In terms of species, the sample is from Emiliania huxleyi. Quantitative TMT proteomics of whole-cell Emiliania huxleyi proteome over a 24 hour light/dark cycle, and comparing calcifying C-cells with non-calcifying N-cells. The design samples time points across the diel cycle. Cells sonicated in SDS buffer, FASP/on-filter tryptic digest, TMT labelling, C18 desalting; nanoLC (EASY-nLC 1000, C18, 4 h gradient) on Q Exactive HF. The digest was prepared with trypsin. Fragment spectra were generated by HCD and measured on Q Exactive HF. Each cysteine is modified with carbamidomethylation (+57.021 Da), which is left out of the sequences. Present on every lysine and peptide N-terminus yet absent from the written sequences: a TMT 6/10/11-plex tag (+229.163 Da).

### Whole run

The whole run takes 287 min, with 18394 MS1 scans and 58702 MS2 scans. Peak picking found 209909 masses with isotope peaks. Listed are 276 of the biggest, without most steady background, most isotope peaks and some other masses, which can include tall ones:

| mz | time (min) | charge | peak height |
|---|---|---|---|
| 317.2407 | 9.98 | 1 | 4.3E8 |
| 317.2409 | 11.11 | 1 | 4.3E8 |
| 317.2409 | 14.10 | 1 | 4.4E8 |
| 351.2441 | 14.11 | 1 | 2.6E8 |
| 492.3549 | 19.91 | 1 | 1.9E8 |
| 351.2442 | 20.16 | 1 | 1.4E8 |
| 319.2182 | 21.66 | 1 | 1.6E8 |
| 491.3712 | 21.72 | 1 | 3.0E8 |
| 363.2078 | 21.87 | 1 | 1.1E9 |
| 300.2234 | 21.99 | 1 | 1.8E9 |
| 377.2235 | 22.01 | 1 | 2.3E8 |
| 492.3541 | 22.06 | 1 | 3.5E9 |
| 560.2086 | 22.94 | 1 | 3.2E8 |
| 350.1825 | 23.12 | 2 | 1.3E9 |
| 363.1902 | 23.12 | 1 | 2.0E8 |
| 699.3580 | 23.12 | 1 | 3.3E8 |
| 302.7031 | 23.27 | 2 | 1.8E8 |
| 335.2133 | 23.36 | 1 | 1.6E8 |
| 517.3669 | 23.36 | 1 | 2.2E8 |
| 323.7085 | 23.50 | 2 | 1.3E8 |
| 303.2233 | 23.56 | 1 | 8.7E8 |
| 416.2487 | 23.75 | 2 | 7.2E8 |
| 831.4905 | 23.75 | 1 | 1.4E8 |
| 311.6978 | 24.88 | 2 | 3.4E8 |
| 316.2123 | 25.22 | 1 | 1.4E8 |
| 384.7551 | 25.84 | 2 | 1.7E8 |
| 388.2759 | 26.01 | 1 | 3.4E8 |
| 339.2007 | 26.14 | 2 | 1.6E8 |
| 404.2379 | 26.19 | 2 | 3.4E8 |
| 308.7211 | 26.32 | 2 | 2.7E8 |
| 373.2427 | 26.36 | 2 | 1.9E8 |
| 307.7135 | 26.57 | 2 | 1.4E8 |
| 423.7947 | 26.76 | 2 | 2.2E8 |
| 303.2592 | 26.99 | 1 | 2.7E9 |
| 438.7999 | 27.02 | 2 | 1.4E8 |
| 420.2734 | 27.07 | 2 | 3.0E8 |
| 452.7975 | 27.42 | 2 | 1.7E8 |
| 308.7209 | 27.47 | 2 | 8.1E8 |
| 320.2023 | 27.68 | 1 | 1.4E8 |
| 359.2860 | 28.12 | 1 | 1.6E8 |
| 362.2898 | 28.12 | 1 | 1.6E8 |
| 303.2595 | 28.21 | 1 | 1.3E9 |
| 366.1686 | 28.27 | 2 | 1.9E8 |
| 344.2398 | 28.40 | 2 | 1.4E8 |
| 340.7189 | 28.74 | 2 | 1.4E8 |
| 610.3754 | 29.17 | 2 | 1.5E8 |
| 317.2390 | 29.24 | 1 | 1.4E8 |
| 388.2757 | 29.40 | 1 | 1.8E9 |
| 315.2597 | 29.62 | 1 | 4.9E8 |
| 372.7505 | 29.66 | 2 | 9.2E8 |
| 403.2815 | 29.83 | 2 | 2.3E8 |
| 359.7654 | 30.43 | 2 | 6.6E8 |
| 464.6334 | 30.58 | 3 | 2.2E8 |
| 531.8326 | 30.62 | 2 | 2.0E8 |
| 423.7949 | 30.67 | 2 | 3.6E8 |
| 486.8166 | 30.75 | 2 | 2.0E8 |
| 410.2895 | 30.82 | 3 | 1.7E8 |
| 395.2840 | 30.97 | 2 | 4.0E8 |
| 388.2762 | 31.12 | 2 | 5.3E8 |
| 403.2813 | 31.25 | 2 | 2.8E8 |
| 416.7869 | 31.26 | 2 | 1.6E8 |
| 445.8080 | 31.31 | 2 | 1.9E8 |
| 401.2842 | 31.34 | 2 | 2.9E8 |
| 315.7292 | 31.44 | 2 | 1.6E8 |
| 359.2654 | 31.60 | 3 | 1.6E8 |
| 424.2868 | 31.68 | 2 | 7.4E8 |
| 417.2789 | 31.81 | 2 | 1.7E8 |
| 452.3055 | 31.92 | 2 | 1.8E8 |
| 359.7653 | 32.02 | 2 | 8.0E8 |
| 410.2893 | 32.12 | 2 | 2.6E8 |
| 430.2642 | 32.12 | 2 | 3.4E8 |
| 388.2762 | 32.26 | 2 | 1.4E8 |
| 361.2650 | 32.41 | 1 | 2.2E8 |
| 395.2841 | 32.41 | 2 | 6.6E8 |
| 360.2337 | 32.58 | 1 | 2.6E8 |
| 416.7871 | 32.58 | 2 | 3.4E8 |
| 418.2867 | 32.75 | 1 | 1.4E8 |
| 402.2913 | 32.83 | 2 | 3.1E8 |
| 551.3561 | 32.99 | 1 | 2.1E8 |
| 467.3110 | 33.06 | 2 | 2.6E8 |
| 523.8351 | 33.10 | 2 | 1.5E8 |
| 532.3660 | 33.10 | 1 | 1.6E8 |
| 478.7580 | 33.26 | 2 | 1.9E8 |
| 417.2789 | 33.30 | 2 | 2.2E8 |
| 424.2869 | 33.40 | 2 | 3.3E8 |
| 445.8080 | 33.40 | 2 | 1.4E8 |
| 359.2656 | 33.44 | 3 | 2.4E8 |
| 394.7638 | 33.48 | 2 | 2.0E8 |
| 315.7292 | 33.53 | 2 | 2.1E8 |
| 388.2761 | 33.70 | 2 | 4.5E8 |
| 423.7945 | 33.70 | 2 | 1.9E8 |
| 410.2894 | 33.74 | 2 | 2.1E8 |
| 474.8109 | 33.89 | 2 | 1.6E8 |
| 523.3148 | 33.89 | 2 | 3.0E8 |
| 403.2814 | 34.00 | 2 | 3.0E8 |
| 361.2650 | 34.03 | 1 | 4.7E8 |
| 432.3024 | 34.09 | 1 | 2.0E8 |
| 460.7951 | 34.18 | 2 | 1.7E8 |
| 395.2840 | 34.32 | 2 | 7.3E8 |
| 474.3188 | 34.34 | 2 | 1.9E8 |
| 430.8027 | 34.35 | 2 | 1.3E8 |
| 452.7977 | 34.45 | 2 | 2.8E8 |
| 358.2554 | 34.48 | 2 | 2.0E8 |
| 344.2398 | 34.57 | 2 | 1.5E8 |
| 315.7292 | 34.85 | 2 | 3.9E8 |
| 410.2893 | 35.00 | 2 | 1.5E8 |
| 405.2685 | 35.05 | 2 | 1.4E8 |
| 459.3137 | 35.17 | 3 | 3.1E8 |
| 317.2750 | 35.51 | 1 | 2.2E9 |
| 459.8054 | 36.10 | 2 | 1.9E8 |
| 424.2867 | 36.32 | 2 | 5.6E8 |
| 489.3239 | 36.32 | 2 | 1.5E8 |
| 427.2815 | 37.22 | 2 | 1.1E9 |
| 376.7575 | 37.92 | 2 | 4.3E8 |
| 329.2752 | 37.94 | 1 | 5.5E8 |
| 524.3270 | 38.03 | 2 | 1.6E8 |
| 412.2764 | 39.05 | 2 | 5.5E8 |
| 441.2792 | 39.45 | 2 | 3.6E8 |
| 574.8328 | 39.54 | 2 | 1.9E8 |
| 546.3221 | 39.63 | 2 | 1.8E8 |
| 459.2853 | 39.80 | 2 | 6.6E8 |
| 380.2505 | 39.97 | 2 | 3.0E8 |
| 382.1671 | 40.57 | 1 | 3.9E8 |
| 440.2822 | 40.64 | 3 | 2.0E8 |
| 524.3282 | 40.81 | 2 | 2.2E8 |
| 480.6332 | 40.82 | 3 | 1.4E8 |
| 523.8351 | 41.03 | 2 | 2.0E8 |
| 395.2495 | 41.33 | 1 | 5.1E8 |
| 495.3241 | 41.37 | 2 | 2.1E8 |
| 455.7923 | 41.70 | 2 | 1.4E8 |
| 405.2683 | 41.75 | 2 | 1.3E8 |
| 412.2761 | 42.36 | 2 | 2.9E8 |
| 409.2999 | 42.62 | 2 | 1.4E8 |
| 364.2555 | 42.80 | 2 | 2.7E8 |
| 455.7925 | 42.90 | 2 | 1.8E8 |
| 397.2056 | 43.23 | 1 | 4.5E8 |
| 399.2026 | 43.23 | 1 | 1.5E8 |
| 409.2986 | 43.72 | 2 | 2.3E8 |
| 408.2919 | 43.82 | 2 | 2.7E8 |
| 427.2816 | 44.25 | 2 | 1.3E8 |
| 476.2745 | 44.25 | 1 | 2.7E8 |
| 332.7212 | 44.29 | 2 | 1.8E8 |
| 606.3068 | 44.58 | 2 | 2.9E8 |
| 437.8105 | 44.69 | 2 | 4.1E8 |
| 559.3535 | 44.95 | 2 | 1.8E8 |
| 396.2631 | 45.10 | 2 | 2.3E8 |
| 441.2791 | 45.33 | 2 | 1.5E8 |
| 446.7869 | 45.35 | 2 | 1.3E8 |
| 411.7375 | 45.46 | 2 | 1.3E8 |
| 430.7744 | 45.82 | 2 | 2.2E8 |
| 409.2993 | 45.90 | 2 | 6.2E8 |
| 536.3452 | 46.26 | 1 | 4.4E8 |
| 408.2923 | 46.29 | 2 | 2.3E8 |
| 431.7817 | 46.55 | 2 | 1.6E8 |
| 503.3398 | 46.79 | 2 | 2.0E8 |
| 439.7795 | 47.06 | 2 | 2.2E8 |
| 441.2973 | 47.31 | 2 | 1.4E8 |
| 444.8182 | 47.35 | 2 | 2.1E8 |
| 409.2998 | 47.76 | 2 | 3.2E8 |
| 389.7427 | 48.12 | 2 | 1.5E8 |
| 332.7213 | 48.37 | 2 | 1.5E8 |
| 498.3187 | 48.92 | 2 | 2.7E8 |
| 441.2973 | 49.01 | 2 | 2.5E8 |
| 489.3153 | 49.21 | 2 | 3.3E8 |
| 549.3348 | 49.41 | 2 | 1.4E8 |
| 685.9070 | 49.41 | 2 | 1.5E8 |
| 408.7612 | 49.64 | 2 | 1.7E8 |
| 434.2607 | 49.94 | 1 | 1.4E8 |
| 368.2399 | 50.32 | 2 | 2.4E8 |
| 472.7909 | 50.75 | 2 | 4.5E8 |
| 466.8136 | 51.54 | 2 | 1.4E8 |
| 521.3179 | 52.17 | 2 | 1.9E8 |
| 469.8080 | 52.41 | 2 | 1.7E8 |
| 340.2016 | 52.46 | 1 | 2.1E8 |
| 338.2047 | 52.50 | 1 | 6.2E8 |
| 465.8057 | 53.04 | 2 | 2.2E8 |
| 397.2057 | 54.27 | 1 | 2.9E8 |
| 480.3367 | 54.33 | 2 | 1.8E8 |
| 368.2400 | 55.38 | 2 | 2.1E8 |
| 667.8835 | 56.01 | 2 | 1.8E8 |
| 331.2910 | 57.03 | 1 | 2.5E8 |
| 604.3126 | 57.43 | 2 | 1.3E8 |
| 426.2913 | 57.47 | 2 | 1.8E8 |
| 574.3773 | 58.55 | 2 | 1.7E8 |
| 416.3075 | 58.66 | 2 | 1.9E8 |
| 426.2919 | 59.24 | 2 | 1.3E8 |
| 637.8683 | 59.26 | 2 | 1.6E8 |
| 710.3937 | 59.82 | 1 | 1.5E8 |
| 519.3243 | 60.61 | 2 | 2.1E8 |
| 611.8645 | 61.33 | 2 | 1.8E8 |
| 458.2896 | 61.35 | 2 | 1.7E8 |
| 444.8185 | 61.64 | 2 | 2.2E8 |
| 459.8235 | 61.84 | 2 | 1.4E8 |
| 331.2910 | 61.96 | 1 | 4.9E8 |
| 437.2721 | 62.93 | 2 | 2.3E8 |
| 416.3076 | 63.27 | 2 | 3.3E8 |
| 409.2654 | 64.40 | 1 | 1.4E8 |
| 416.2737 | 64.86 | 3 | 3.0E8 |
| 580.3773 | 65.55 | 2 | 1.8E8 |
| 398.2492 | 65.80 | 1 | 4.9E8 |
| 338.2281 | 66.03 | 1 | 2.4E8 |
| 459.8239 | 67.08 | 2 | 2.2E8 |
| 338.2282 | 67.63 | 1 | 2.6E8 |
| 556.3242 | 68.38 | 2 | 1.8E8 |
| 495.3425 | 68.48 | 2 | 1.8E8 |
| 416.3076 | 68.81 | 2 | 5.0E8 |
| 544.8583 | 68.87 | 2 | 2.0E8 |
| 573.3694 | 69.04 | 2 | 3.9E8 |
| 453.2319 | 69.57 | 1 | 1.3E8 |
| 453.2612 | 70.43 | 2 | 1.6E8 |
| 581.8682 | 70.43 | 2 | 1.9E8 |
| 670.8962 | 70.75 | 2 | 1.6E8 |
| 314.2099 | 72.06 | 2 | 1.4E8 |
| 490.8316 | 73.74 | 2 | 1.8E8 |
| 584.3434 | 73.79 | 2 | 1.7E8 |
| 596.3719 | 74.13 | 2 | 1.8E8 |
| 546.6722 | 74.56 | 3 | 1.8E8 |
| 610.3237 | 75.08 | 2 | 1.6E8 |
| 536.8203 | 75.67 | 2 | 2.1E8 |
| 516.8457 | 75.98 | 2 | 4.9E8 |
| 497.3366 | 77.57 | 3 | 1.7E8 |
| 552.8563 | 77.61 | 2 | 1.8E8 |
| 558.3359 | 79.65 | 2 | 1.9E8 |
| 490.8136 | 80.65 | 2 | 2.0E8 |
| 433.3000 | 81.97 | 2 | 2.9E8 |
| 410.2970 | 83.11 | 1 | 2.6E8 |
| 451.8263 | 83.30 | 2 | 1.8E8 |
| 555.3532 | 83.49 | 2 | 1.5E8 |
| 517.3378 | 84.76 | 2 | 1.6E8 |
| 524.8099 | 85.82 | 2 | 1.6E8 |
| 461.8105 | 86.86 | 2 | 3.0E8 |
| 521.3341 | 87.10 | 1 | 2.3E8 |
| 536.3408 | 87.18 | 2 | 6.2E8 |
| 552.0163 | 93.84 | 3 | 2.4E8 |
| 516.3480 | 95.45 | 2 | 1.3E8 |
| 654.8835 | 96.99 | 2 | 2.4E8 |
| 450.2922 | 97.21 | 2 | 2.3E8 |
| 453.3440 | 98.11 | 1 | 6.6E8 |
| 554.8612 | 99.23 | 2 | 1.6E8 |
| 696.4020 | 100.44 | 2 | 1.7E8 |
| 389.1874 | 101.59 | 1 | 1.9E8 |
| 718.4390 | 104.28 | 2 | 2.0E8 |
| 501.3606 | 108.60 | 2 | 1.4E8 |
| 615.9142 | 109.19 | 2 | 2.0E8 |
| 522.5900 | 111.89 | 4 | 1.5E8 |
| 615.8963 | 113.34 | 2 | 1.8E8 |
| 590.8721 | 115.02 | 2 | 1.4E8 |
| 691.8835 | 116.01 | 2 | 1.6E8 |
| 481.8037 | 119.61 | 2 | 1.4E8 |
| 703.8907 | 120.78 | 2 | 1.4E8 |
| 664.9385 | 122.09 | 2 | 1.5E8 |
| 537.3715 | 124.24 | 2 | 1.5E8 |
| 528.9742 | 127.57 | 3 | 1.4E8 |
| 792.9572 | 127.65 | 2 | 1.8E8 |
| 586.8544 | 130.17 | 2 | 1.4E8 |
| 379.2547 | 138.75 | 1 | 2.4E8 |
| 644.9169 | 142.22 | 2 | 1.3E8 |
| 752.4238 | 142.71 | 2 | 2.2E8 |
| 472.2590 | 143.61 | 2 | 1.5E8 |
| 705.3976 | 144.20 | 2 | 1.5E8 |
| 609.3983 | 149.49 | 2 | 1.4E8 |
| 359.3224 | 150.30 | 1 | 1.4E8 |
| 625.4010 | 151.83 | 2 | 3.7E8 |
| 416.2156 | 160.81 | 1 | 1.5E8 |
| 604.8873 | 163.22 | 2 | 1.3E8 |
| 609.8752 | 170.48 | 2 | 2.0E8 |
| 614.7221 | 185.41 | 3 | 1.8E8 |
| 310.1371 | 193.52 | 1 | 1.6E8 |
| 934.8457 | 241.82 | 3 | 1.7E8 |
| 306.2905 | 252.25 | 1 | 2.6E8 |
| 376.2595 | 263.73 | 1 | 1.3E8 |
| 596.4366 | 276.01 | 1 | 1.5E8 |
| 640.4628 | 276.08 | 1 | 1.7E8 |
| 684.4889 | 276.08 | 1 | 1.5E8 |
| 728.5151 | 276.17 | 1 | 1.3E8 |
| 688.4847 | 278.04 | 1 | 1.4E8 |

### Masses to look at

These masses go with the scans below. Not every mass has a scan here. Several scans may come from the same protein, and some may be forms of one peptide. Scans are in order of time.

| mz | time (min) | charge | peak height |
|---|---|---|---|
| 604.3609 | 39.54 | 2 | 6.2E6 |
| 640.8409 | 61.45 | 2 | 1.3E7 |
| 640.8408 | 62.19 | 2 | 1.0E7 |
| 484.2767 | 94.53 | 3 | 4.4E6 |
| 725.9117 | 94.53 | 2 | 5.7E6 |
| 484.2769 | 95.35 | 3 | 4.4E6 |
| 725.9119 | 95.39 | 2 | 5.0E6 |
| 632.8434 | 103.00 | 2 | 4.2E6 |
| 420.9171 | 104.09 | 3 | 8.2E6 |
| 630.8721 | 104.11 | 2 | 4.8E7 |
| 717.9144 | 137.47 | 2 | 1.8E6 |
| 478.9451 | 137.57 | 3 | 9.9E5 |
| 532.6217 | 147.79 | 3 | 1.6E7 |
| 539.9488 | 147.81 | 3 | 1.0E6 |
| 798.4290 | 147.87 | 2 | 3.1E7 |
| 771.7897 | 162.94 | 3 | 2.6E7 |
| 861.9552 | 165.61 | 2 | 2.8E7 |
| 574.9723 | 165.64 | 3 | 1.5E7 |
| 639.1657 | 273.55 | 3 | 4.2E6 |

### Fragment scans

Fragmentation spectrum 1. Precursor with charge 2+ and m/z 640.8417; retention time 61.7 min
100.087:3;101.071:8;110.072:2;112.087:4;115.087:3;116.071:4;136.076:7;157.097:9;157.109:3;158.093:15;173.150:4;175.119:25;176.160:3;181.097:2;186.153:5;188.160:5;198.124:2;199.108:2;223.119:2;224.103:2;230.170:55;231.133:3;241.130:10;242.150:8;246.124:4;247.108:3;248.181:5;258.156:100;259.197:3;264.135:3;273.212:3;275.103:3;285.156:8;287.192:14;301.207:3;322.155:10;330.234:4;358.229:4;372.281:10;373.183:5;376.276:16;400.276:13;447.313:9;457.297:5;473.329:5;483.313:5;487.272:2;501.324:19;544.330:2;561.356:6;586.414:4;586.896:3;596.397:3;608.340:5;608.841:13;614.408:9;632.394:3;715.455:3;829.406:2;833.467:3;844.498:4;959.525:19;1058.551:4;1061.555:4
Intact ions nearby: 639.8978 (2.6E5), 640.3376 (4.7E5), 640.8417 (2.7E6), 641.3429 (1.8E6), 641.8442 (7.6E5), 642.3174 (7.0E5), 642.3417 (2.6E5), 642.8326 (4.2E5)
Peptide: GLTITEDM[+15.9949]R (0.99)
From: Calreticulin (CRT-1, R1D6Y1)
Ions assigned: 112.087 imm. R-NH3 | 157.109 y1-H2O | 158.093 y1-NH3 | 175.119 y1 | 230.170 tag ion | 258.156 y2-CH4SO | 259.197 a1 | 275.103 y4-NH3++ | 287.192 b1 | 322.155 y2 | 372.281 a2 | 373.183 y3-CH4SO | 400.276 b2 | 473.329 a3 | 483.313 b3-H2O | 501.324 b3 | 586.414 a4 | 596.397 b4-H2O | 608.841 precursor-CH4SO++ | 614.408 b4 | 715.455 b5 | 844.498 b6 | 959.525 b7

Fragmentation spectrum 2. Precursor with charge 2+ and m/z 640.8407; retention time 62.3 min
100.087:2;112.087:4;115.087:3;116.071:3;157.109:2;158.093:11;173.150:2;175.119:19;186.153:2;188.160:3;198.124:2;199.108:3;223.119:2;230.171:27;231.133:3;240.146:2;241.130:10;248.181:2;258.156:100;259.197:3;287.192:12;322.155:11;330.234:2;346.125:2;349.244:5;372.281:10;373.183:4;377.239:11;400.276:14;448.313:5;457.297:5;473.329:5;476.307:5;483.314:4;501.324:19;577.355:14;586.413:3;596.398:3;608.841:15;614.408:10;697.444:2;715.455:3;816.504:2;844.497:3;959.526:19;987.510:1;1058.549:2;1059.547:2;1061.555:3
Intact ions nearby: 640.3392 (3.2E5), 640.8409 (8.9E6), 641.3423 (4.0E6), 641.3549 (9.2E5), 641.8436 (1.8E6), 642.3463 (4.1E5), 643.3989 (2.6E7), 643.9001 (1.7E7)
The same precursor as scan 1. Shared peaks include scan 1's b2, b3, b4, b5, b6, b7, y1 and y2.
Peptide: GLTITEDM[+15.9949]R (0.99)
From: Calreticulin (CRT-1, R1D6Y1)
Ions assigned: 112.087 imm. R-NH3 | 157.109 y1-H2O | 158.093 y1-NH3 | 175.119 y1 | 230.171 tag ion | 258.156 y2-CH4SO | 259.197 a1 | 287.192 b1 | 322.155 y2 | 346.125 int TED | 372.281 a2 | 373.183 y3-CH4SO | 400.276 b2 | 473.329 a3 | 483.314 b3-H2O | 501.324 b3 | 586.413 a4 | 596.398 b4-H2O | 608.841 precursor-CH4SO++ | 614.408 b4 | 697.444 b5-H2O | 715.455 b5 | 816.504 a6 | 844.497 b6 | 959.526 b7

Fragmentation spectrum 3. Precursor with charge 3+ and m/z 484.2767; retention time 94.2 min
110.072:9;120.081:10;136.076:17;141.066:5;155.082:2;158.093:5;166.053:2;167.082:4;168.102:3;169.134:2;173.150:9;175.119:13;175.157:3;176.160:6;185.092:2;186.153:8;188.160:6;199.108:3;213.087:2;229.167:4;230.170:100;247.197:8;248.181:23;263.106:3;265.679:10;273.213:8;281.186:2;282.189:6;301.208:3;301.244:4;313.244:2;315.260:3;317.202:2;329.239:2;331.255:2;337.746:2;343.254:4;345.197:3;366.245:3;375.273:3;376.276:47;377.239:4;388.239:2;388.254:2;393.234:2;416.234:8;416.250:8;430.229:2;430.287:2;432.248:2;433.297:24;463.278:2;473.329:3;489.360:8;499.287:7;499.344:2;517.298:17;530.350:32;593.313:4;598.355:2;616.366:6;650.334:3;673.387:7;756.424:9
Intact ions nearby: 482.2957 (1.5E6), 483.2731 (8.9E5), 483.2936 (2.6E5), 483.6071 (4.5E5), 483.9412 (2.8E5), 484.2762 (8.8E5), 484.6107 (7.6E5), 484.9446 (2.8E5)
Peptide: WTVGTM[+15.9949]PGK (0.99)
From: Calreticulin (CRT-1, R1D6Y1)
Ions assigned: 230.170 tag ion | 265.679 y3++ | 376.276 y1 | 388.254 a1 | 416.250 b1 | 433.297 y2 | 499.287 b2-H2O | 517.298 b2 | 530.350 y3 | 598.355 b3-H2O | 616.366 b3 | 673.387 b4 | 756.424 b5-H2O

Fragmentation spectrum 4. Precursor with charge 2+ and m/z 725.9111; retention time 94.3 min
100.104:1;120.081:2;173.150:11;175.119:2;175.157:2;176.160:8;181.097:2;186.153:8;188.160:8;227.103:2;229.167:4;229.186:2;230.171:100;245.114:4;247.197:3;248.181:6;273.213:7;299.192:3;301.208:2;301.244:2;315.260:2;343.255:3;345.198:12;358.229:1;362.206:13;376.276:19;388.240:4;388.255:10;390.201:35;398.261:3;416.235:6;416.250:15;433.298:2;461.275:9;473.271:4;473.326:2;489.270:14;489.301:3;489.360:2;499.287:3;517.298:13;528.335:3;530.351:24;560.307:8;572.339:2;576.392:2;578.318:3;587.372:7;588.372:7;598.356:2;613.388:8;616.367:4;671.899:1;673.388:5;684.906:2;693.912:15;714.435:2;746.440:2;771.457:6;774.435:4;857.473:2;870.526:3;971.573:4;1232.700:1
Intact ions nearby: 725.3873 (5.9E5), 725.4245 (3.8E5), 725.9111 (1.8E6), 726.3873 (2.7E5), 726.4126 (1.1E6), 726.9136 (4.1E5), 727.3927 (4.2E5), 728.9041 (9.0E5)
The same neutral mass as scan 3, in a different charge state and at about the same time. Shared peaks include that scan's b1, b2, b3, b4, y1, y2 and y3.
Peptide: WTVGTM[+15.9949]PGK (0.99)
From: Calreticulin (CRT-1, R1D6Y1)
Ions assigned: 230.171 tag ion | 376.276 y1 | 388.255 a1 | 416.250 b1 | 433.298 y2 | 489.301 a2 | 499.287 b2-H2O | 517.298 b2 | 530.351 y3 | 588.372 a3 | 598.356 b3-H2O | 613.388 y4-CH4SO | 616.367 b3 | 673.388 b4 | 693.912 precursor-CH4SO++ | 714.435 y5-CH4SO | 746.440 a5 | 771.457 y6-CH4SO | 774.435 b5 | 857.473 b6-CH4SO | 870.526 y7-CH4SO | 971.573 y8-CH4SO

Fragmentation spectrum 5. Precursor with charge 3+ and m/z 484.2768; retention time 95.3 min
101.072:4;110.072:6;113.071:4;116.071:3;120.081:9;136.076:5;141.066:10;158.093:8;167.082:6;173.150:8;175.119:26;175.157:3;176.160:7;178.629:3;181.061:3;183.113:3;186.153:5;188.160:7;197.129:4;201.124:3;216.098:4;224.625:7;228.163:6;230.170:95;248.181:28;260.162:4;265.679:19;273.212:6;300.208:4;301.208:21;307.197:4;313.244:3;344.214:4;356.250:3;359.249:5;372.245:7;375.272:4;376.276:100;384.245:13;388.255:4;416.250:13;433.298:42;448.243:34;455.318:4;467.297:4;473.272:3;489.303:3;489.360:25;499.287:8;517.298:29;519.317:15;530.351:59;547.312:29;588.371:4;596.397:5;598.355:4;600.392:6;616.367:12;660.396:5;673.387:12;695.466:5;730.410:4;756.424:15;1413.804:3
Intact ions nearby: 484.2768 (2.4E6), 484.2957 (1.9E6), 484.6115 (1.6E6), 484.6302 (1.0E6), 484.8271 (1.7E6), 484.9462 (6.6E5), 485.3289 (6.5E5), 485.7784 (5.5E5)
The same precursor as scan 3. Shared peaks include scan 3's b1, b2, b3, b4, y1, y2, y3 and y3++.
Peptide: WTVGTM[+15.9949]PGK (0.99)
From: Calreticulin (CRT-1, R1D6Y1)
Ions assigned: 183.113 int TV-H2O | 201.124 int TV | 230.170 tag ion | 265.679 y3++ | 359.249 y1-NH3 | 376.276 y1 | 388.255 a1 | 416.250 b1 | 433.298 y2 | 489.303 a2 | 499.287 b2-H2O | 517.298 b2 | 530.351 y3 | 588.371 a3 | 598.355 b3-H2O | 616.367 b3 | 673.387 b4 | 756.424 b5-H2O

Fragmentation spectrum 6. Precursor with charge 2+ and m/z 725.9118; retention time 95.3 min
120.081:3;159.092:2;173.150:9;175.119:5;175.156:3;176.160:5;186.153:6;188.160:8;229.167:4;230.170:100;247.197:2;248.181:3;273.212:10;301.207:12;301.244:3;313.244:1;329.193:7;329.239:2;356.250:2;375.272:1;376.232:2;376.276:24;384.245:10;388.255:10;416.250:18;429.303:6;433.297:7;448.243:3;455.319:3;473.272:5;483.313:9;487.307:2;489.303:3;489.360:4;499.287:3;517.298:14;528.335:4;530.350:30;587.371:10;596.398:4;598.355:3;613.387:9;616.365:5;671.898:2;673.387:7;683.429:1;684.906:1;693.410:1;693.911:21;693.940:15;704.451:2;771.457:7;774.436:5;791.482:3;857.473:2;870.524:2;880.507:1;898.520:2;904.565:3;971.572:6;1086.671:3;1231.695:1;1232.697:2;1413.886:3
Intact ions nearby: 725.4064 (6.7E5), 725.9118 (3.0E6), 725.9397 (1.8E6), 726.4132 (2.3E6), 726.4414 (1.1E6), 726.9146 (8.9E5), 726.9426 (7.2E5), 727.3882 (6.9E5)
The same neutral mass as scan 5, in a different charge state and at about the same time. Shared peaks include scan 5's b1, b2, b3, b4, y1, y2 and y3.
Peptide: WTVGTM[+15.9949]PGK (0.99)
From: Calreticulin (CRT-1, R1D6Y1)
Ions assigned: 159.092 imm. W | 230.170 tag ion | 376.276 y1 | 388.255 a1 | 416.250 b1 | 433.297 y2 | 489.303 a2 | 499.287 b2-H2O | 517.298 b2 | 530.350 y3 | 598.355 b3-H2O | 613.387 y4-CH4SO | 616.365 b3 | 673.387 b4 | 693.911 precursor-CH4SO++ | 771.457 y6-CH4SO | 774.436 b5 | 857.473 b6-CH4SO | 870.524 y7-CH4SO | 971.572 y8-CH4SO

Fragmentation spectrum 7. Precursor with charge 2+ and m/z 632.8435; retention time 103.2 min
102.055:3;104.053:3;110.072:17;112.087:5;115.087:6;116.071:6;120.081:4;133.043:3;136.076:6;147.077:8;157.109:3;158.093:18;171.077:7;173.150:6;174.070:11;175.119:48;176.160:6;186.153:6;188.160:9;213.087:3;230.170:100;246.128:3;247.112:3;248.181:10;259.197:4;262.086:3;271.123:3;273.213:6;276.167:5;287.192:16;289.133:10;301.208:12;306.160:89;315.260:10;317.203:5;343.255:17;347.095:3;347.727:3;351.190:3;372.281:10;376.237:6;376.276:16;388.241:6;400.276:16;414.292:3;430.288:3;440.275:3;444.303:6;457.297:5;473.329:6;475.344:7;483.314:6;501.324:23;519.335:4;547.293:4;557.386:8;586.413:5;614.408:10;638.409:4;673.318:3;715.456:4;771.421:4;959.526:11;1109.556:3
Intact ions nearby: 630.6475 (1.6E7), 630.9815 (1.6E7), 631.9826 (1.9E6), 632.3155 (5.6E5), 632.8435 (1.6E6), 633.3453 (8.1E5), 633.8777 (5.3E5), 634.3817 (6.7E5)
Relative to scan 2, the neutral mass is about 15.99 Da lighter. The peaks in common include that scan's b1, b2, b3, b4, b5, b7 and y1. Moved by the same mass: that scan's y2 to 306.160.
Peptide: GLTITEDMR (0.99)
From: Calreticulin (CRT-1, R1D6Y1)
Ions assigned: 102.055 imm. E | 104.053 imm. M | 112.087 imm. R-NH3 | 157.109 y1-H2O | 158.093 y1-NH3 | 175.119 y1 | 230.170 tag ion | 259.197 a1 | 287.192 b1 | 289.133 y2-NH3 | 306.160 y2 | 372.281 a2 | 400.276 b2 | 473.329 a3 | 483.314 b3-H2O | 501.324 b3 | 586.413 a4 | 614.408 b4 | 715.456 b5 | 959.526 b7

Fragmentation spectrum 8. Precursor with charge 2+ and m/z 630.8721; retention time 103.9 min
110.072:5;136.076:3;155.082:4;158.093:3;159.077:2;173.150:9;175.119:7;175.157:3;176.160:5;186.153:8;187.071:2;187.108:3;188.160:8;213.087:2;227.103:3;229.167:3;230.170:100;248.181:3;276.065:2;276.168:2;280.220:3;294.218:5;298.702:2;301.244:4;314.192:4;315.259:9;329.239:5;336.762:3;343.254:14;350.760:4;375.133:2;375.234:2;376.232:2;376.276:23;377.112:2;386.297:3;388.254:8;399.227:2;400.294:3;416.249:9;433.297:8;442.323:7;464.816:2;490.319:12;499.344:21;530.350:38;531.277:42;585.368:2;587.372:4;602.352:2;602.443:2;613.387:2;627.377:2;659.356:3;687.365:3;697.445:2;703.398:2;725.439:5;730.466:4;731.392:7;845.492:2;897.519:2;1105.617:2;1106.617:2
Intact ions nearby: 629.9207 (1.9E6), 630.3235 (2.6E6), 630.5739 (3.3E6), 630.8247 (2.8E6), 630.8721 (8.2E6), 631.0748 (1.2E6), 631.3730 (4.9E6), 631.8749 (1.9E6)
Peptide: WDVTPGK (0.95)
From: Calreticulin (CRT-1, R1D6Y1)
Ions assigned: 230.170 tag ion | 376.276 y1 | 388.254 a1 | 416.249 b1 | 433.297 y2 | 530.350 y3 | 531.277 b2 | 602.352 a3 | 613.387 y4-H2O | 703.398 a4 | 730.466 y5 | 731.392 b4 | 845.492 y6

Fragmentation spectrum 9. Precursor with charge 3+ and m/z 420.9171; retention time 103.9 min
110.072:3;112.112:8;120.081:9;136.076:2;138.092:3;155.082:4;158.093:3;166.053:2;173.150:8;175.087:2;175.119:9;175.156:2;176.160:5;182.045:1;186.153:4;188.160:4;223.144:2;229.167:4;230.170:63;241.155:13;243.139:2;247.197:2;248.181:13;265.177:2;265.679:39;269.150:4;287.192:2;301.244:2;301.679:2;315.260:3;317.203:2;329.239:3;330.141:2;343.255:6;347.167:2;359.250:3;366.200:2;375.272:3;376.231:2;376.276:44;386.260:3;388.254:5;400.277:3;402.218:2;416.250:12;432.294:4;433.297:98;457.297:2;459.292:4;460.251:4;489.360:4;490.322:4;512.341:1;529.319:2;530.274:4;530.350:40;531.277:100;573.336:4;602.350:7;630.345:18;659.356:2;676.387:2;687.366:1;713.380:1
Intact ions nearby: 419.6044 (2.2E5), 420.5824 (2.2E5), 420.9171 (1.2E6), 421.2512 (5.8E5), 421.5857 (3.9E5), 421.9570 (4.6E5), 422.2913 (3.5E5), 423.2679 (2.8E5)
Same neutral mass as scan 8, at another charge and at about the same time. The peaks in common include that scan's b1, b2, y1, y2 and y3.
Peptide: WDVTPGK (0.99)
From: Calreticulin (CRT-1, R1D6Y1)
Ions assigned: 155.082 int PG | 230.170 tag ion | 265.679 y3++ | 359.250 y1-NH3 | 376.276 y1 | 388.254 a1 | 416.250 b1 | 433.297 y2 | 512.341 y3-H2O | 530.350 y3 | 531.277 b2 | 602.350 a3 | 630.345 b3 | 713.380 b4-H2O

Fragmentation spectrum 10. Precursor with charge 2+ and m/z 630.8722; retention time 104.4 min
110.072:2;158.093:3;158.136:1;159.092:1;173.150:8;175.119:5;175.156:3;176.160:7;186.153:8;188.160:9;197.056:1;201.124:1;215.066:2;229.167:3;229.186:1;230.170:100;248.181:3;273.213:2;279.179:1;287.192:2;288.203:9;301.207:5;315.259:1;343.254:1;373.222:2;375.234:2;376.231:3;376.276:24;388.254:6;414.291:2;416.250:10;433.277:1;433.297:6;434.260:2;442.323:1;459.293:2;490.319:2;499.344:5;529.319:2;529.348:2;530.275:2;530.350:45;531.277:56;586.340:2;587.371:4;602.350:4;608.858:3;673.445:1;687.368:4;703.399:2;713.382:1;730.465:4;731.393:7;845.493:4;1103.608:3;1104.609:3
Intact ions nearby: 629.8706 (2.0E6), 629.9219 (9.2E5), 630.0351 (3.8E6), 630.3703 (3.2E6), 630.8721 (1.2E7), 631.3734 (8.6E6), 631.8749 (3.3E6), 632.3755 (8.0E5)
Same precursor as scan 8. Recurring here: scan 8's b1, b2, b4, y1, y2, y3, y5 and y6.
Peptide: WDVTPGK (0.95)
From: Calreticulin (CRT-1, R1D6Y1)
Ions assigned: 159.092 imm. W | 201.124 int VT | 230.170 tag ion | 376.276 y1 | 388.254 a1 | 416.250 b1 | 433.297 y2 | 530.350 y3 | 531.277 b2 | 602.350 a3 | 703.399 a4 | 713.382 b4-H2O | 730.465 y5 | 731.393 b4 | 845.493 y6

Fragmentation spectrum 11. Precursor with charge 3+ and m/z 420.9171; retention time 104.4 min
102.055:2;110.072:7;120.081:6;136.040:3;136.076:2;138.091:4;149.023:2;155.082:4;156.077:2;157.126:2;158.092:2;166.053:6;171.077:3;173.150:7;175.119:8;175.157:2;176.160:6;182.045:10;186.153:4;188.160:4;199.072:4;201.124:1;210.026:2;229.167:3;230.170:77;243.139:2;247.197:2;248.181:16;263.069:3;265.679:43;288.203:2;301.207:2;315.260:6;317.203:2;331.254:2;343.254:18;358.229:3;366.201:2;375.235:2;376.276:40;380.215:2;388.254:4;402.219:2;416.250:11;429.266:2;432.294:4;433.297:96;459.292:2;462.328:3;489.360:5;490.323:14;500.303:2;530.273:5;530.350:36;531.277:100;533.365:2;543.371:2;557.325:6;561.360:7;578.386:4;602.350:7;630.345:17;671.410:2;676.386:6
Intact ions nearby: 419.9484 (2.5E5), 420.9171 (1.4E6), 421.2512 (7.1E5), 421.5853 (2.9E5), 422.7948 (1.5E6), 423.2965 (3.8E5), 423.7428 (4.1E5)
Same precursor as scan 9. Recurring here: that scan's b1, b2, b3, y1, y2, y3 and y3++.
Peptide: WDVTPGK (0.98)
From: Calreticulin (CRT-1, R1D6Y1)
Ions assigned: 155.082 int PG | 201.124 int VT | 230.170 tag ion | 265.679 y3++ | 376.276 y1 | 388.254 a1 | 416.250 b1 | 433.297 y2 | 530.350 y3 | 531.277 b2 | 602.350 a3 | 630.345 b3

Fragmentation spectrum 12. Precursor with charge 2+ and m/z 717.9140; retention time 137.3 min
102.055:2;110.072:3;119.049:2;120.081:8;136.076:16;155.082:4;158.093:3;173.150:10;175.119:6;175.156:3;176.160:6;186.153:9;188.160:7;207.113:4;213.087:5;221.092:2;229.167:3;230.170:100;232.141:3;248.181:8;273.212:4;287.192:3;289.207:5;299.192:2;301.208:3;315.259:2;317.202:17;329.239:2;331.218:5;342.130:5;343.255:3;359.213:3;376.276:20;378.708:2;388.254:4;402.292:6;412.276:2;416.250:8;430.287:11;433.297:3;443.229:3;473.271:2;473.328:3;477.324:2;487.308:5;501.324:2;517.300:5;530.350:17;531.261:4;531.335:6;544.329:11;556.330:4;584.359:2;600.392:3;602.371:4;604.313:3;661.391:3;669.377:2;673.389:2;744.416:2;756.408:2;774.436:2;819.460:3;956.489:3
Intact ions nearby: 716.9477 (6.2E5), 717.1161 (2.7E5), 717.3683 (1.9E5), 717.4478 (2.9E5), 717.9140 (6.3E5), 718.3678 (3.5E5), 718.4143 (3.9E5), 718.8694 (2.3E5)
Compared with scan 4, this peptide measures about 15.99 Da lighter. Shared peaks include that scan's b1, b2, b4, b5, y1, y2 and y3.
Peptide: WTVGTMPGK (0.99)
From: Calreticulin (CRT-1, R1D6Y1)
Ions assigned: 230.170 tag ion | 376.276 y1 | 388.254 a1 | 416.250 b1 | 433.297 y2 | 517.300 b2 | 530.350 y3 | 661.391 y4 | 673.389 b4 | 774.436 b5 | 819.460 y6

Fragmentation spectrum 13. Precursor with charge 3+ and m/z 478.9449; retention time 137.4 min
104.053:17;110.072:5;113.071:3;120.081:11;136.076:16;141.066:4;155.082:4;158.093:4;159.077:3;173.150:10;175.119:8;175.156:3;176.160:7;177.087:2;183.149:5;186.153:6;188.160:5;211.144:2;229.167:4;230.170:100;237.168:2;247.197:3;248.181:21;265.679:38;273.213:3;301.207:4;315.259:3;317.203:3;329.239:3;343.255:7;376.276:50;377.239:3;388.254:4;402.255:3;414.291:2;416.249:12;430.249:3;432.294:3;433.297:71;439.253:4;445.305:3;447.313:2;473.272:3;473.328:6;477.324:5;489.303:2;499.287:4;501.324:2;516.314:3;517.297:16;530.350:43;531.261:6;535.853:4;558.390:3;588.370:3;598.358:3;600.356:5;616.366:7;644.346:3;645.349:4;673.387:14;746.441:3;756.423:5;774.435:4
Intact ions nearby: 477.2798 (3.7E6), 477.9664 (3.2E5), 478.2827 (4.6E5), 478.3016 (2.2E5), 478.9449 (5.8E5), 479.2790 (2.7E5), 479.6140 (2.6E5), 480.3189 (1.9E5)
The same neutral mass as scan 12, in a different charge state and at about the same time. The peaks in common include scan 12's b1, b2, b4, b5, y1, y2 and y3.
Peptide: WTVGTMPGK (0.99)
From: Calreticulin (CRT-1, R1D6Y1)
Ions assigned: 104.053 imm. M | 141.066 int GT-H2O | 155.082 int PG | 159.077 int GT | 230.170 tag ion | 265.679 y3++ | 376.276 y1 | 388.254 a1 | 416.249 b1 | 433.297 y2 | 473.272 precursor-NH3+++ | 489.303 a2 | 499.287 b2-H2O | 517.297 b2 | 530.350 y3 | 588.370 a3 | 598.358 b3-H2O | 616.366 b3 | 673.387 b4 | 746.441 a5 | 756.423 b5-H2O | 774.435 b5

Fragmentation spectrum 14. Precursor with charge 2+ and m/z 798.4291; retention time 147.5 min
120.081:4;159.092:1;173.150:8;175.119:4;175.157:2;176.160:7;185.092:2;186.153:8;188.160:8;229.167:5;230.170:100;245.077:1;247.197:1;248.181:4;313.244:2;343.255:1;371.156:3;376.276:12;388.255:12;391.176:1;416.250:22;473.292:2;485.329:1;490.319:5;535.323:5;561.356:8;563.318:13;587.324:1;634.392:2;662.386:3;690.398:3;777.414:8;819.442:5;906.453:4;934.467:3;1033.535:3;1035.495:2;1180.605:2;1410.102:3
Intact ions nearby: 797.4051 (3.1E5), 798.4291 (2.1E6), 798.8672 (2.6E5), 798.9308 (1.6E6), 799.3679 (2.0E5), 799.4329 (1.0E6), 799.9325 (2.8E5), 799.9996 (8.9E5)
Peptide: WFVDEEANK (0.99)
From: Calreticulin (CRT-1, R1D6Y1)
Ions assigned: 120.081 imm. F | 159.092 imm. W | 230.170 tag ion | 245.077 int DE | 376.276 y1 | 388.255 a1 | 416.250 b1 | 473.292 y2-NH3 | 490.319 y2 | 535.323 a2 | 561.356 y3 | 563.318 b2 | 634.392 a3 | 662.386 b3 | 690.398 y4 | 777.414 b4 | 819.442 y5 | 906.453 b5 | 934.467 y6 | 1033.535 y7 | 1035.495 b6 | 1180.605 y8

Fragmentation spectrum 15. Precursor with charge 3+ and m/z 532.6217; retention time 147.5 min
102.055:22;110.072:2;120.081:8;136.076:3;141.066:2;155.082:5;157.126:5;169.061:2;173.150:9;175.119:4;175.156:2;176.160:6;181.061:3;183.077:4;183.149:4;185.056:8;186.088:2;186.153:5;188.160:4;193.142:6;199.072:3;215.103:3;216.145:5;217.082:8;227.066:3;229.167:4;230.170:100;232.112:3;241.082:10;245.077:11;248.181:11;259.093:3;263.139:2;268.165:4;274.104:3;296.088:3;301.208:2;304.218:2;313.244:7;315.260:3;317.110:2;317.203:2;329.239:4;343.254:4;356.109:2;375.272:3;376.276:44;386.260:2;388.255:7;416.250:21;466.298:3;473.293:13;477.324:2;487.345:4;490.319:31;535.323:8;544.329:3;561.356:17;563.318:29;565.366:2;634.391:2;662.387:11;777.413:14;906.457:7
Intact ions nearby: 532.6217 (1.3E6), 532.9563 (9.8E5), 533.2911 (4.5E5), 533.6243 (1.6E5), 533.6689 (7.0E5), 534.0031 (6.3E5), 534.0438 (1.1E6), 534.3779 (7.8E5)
Same neutral mass as scan 14, in a different charge state and at about the same time. Shared peaks include scan 14's b1, b2, b3, b4, b5, y1, y2 and y3.
Peptide: WFVDEEANK (0.99)
From: Calreticulin (CRT-1, R1D6Y1)
Ions assigned: 102.055 imm. E | 120.081 imm. F | 186.088 int AN | 215.103 int VD | 217.082 int DE-CO | 227.066 int DE-H2O | 230.170 tag ion | 241.082 int EE-H2O | 245.077 int DE | 259.093 int EE | 376.276 y1 | 388.255 a1 | 416.250 b1 | 473.293 y2-NH3 | 490.319 y2 | 535.323 a2 | 544.329 y3-NH3 | 561.356 y3 | 563.318 b2 | 634.391 a3 | 662.387 b3 | 777.413 b4 | 906.457 b5

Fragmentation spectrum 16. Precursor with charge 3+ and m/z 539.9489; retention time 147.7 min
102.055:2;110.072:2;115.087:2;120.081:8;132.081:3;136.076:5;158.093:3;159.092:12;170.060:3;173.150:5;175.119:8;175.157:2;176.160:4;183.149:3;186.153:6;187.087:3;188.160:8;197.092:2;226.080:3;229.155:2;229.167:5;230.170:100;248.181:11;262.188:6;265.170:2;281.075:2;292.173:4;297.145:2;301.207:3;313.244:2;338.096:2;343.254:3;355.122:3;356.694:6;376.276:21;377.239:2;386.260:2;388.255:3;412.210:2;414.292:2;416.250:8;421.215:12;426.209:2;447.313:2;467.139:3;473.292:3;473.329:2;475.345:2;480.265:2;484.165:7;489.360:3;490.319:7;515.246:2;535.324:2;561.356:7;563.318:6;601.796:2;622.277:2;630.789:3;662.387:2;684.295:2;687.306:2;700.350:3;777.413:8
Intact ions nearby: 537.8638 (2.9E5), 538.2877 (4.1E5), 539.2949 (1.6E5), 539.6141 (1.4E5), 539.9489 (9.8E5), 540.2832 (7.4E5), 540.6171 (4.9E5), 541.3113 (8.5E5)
Against scan 14, the neutral mass is about 21.98 Da heavier. The peaks in common include that scan's b1, b2, b3, b4, y1, y2 and y3.
Peptide: WFVDEEANK and a sodium ion in place of a proton (+21.982 Da), position not fixed by the fragments (0.90)
From: Calreticulin (CRT-1, R1D6Y1)
Ions assigned: 102.055 imm. E | 120.081 imm. F | 159.092 imm. W | 230.170 tag ion | 356.694 y4++ | 376.276 y1 | 388.255 a1 | 412.210 y5-H2O++ | 416.250 b1 | 421.215 y5++ | 467.139 int DEE[+21.9819]A | 473.292 y2-NH3 | 490.319 y2 | 535.324 a2 | 561.356 y3 | 563.318 b2 | 601.796 y8++ | 662.387 b3 | 777.413 b4

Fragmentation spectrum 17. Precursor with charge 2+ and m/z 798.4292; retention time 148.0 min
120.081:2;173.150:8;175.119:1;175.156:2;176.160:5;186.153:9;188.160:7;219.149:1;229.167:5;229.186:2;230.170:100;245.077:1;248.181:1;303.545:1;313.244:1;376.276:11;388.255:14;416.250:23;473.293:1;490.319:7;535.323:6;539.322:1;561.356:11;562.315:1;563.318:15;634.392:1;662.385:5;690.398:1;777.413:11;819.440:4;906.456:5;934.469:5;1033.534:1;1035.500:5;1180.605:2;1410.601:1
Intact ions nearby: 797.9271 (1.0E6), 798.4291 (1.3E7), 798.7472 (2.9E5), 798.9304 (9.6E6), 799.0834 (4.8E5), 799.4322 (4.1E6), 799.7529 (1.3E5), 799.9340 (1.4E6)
The same precursor as scan 14. Shared peaks include scan 14's y1, y2, y3, y4, y5, y6, y7 and y8.
Peptide: WFVDEEANK (0.99)
From: Calreticulin (CRT-1, R1D6Y1)
Ions assigned: 120.081 imm. F | 230.170 tag ion | 245.077 int DE | 376.276 y1 | 388.255 a1 | 416.250 b1 | 473.293 y2-NH3 | 490.319 y2 | 535.323 a2 | 561.356 y3 | 563.318 b2 | 634.392 a3 | 662.385 b3 | 690.398 y4 | 777.413 b4 | 819.440 y5 | 906.456 b5 | 934.469 y6 | 1033.534 y7 | 1035.500 b6 | 1180.605 y8

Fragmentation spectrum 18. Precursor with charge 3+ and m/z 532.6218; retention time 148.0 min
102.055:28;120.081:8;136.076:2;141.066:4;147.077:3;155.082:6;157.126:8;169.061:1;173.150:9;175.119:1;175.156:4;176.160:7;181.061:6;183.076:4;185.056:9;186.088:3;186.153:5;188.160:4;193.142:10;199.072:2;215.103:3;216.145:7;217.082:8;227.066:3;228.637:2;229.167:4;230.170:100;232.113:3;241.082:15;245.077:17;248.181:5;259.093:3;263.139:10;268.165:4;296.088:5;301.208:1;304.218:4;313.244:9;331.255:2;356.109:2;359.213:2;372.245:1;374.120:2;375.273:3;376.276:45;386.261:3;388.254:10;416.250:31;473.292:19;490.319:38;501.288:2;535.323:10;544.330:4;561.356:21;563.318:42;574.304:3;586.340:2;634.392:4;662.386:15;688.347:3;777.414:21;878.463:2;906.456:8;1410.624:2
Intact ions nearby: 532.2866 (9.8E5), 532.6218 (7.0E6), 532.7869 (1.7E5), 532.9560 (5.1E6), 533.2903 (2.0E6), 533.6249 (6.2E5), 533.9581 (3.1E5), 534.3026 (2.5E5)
The same neutral mass as scan 14, in a different charge state. Recurring here: that scan's b1, b2, b3, b4, b5, y1, y2 and y3.
Peptide: WFVDEEANK (0.99)
From: Calreticulin (CRT-1, R1D6Y1)
Ions assigned: 102.055 imm. E | 120.081 imm. F | 186.088 int AN | 215.103 int VD | 217.082 int DE-CO | 227.066 int DE-H2O | 230.170 tag ion | 241.082 int EE-H2O | 245.077 int DE | 259.093 int EE | 356.109 int DEE-H2O | 374.120 int DEE | 376.276 y1 | 388.254 a1 | 416.250 b1 | 473.292 y2-NH3 | 490.319 y2 | 535.323 a2 | 544.330 y3-NH3 | 561.356 y3 | 563.318 b2 | 634.392 a3 | 662.386 b3 | 777.414 b4 | 878.463 a5 | 906.456 b5

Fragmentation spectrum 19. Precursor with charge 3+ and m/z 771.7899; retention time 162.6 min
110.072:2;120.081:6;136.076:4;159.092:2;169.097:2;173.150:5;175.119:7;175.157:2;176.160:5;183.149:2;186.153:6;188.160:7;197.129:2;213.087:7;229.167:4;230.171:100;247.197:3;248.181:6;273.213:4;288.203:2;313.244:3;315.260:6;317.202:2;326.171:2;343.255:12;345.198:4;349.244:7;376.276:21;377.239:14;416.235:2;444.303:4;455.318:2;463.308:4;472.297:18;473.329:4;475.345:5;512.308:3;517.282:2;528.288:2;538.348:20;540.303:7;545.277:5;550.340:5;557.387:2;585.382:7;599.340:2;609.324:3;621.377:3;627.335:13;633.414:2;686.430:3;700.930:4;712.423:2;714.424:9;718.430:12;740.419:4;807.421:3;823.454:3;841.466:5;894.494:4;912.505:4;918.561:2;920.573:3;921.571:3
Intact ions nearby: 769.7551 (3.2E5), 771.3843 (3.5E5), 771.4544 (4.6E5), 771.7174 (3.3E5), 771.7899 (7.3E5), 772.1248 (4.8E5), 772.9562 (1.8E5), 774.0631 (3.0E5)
Peptide: FYSITAPLDKPASSK at M+1 (0.99)
From: Calreticulin (CRT-1, R1D6Y1)
Ions assigned: 120.081 imm. F | 136.076 imm. Y | 230.171 tag ion | 326.171 int PLD | 349.244 a1 | 376.276 y1 | 377.239 b1 | 463.308 y2 | 512.308 a2 | 538.348 y6++ | 540.303 b2 | 550.340 y3 | 599.340 a3 | 609.324 b3-H2O | 621.377 y4 | 627.335 b3 | 700.930 y9++ | 712.423 a4 | 718.430 y5 | 740.419 b4 | 823.454 b5-H2O | 841.466 b5 | 894.494 b6-H2O | 912.505 b6

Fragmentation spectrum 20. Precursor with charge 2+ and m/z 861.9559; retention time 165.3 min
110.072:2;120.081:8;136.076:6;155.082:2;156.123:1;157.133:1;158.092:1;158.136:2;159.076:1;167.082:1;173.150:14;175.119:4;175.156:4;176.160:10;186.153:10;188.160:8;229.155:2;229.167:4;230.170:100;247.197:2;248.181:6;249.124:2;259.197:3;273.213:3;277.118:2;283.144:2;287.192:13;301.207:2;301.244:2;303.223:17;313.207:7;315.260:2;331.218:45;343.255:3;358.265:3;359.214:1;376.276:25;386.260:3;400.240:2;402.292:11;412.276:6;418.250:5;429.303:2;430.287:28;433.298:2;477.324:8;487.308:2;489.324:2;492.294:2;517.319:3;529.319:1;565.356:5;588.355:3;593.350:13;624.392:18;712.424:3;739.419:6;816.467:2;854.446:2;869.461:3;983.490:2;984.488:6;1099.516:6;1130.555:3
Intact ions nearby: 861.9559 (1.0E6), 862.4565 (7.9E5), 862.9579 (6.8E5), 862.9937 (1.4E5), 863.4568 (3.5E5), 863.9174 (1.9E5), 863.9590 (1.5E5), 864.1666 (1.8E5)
Peptide: TVYFEDDFTK (0.99)
From: Calreticulin (CRT-1, R1D6Y1)
Ions assigned: 120.081 imm. F | 136.076 imm. Y | 230.170 tag ion | 249.124 int FT | 277.118 int FE | 303.223 a1 | 331.218 b1 | 358.265 y1-H2O | 376.276 y1 | 402.292 a2 | 412.276 b2-H2O | 430.287 b2 | 477.324 y2 | 565.356 a3 | 593.350 b3 | 624.392 y3 | 739.419 y4 | 854.446 y5 | 869.461 b5 | 983.490 y6 | 984.488 b6 | 1099.516 b7 | 1130.555 y7

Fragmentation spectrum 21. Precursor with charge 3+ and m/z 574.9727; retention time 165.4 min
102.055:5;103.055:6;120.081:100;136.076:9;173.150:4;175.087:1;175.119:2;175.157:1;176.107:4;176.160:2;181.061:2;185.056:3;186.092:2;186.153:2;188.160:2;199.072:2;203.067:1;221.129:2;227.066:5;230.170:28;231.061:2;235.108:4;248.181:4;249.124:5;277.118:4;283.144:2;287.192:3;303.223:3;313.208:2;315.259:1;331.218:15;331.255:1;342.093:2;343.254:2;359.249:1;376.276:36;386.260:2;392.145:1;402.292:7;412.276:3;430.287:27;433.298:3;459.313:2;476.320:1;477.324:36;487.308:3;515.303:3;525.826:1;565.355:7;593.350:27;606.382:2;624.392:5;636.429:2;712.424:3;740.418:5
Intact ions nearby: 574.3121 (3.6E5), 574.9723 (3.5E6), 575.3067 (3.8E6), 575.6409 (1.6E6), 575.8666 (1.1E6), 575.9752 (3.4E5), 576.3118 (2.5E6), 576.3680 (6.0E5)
Same neutral mass as scan 20, at another charge and at about the same time. The peaks in common include scan 20's b1, b2, b3, y1, y2 and y3.
Peptide: TVYFEDDFTK (0.99)
From: Calreticulin (CRT-1, R1D6Y1)
Ions assigned: 102.055 imm. E | 120.081 imm. F | 136.076 imm. Y | 203.067 int DD-CO | 221.129 int FT-CO | 230.170 tag ion | 231.061 int DD | 249.124 int FT | 277.118 int FE | 303.223 a1 | 331.218 b1 | 359.249 y1-NH3 | 376.276 y1 | 392.145 int FED | 402.292 a2 | 412.276 b2-H2O | 430.287 b2 | 459.313 y2-H2O | 477.324 y2 | 565.355 a3 | 593.350 b3 | 606.382 y3-H2O | 624.392 y3 | 712.424 a4 | 740.418 b4

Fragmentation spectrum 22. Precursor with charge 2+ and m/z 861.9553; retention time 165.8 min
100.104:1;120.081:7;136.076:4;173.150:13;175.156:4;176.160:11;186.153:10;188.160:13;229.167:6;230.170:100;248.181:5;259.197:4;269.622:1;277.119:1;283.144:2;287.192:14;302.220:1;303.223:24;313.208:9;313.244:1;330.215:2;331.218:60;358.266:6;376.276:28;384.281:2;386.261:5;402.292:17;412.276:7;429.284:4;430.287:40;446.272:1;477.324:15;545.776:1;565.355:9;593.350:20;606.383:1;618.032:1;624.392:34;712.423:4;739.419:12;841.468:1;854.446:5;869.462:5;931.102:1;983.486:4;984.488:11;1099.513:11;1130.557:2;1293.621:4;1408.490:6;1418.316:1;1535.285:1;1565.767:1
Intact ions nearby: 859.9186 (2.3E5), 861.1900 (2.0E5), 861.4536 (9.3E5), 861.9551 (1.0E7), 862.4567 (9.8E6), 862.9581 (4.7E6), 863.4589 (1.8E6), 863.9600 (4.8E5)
Same neutral mass as scan 21, in a different charge state and at about the same time. Recurring here: that scan's b1, b2, b3, y1, y2 and y3.
Peptide: TVYFEDDFTK (0.99)
From: Calreticulin (CRT-1, R1D6Y1)
Ions assigned: 120.081 imm. F | 136.076 imm. Y | 230.170 tag ion | 277.119 int FE | 303.223 a1 | 331.218 b1 | 358.266 y1-H2O | 376.276 y1 | 402.292 a2 | 412.276 b2-H2O | 430.287 b2 | 477.324 y2 | 565.355 a3 | 593.350 b3 | 606.383 y3-H2O | 624.392 y3 | 739.419 y4 | 841.468 a5 | 854.446 y5 | 869.462 b5 | 983.486 y6 | 984.488 b6 | 1099.513 b7 | 1130.557 y7 | 1293.621 y8

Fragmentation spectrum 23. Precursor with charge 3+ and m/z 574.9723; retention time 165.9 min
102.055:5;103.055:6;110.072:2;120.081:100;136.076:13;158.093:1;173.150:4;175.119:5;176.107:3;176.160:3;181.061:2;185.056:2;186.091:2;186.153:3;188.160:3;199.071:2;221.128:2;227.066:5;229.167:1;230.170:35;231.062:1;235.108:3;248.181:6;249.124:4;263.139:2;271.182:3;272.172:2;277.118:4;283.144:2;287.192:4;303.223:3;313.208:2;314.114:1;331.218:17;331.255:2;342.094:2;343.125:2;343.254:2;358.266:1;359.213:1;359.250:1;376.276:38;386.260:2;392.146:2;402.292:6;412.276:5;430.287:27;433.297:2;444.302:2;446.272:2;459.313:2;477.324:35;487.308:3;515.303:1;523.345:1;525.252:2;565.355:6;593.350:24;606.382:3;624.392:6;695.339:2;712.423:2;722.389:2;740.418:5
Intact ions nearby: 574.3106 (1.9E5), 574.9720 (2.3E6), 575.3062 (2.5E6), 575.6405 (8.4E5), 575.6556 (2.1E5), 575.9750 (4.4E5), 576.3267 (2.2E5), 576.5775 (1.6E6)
The same neutral mass as scan 22, at another charge and at about the same time. Shared peaks include scan 22's b1, b2, b3, y1, y2 and y3.
Peptide: TVYFEDDFTK (0.99)
From: Calreticulin (CRT-1, R1D6Y1)
Ions assigned: 102.055 imm. E | 120.081 imm. F | 136.076 imm. Y | 221.128 int FT-CO | 230.170 tag ion | 231.062 int DD | 249.124 int FT | 263.139 int VY | 277.118 int FE | 303.223 a1 | 331.218 b1 | 358.266 y1-H2O | 359.250 y1-NH3 | 376.276 y1 | 392.146 int FED | 402.292 a2 | 412.276 b2-H2O | 430.287 b2 | 459.313 y2-H2O | 477.324 y2 | 565.355 a3 | 593.350 b3 | 606.382 y3-H2O | 624.392 y3 | 712.423 a4 | 722.389 y4-NH3 | 740.418 b4

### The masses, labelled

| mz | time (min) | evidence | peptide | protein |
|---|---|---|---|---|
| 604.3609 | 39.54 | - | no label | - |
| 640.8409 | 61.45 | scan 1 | GLTITEDM[+15.9949]R | CRT-1 |
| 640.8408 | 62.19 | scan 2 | GLTITEDM[+15.9949]R | CRT-1 |
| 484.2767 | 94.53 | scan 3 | WTVGTM[+15.9949]PGK | CRT-1 |
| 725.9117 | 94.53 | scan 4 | WTVGTM[+15.9949]PGK | CRT-1 |
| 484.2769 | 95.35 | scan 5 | WTVGTM[+15.9949]PGK | CRT-1 |
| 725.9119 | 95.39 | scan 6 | WTVGTM[+15.9949]PGK | CRT-1 |
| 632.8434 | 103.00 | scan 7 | GLTITEDMR | CRT-1 |
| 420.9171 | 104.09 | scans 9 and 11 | WDVTPGK | CRT-1 |
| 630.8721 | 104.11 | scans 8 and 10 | WDVTPGK | CRT-1 |
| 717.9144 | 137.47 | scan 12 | WTVGTMPGK | CRT-1 |
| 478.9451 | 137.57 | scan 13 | WTVGTMPGK | CRT-1 |
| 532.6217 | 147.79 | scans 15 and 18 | WFVDEEANK | CRT-1 |
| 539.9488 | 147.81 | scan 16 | WFVDEEANK and a sodium ion in place of a proton (+21.982 Da), position not fixed by the fragments | CRT-1 |
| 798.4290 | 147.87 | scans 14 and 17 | WFVDEEANK | CRT-1 |
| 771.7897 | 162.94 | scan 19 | FYSITAPLDKPASSK at M+1 | CRT-1 |
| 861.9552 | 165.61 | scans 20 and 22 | TVYFEDDFTK | CRT-1 |
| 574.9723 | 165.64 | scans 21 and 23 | TVYFEDDFTK | CRT-1 |
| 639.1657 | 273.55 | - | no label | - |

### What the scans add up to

- Scans 1, 2, 3, 4, 5, 6, 7, 8, 9, 10, 11, 12, 13, 14, 15, 16, 17, 18, 19, 20, 21, 22 and 23: 6 peptides of Calreticulin (CRT-1, R1D6Y1). These scans cover residues 17-26, 31-39 and 44-83 of its 397 residues.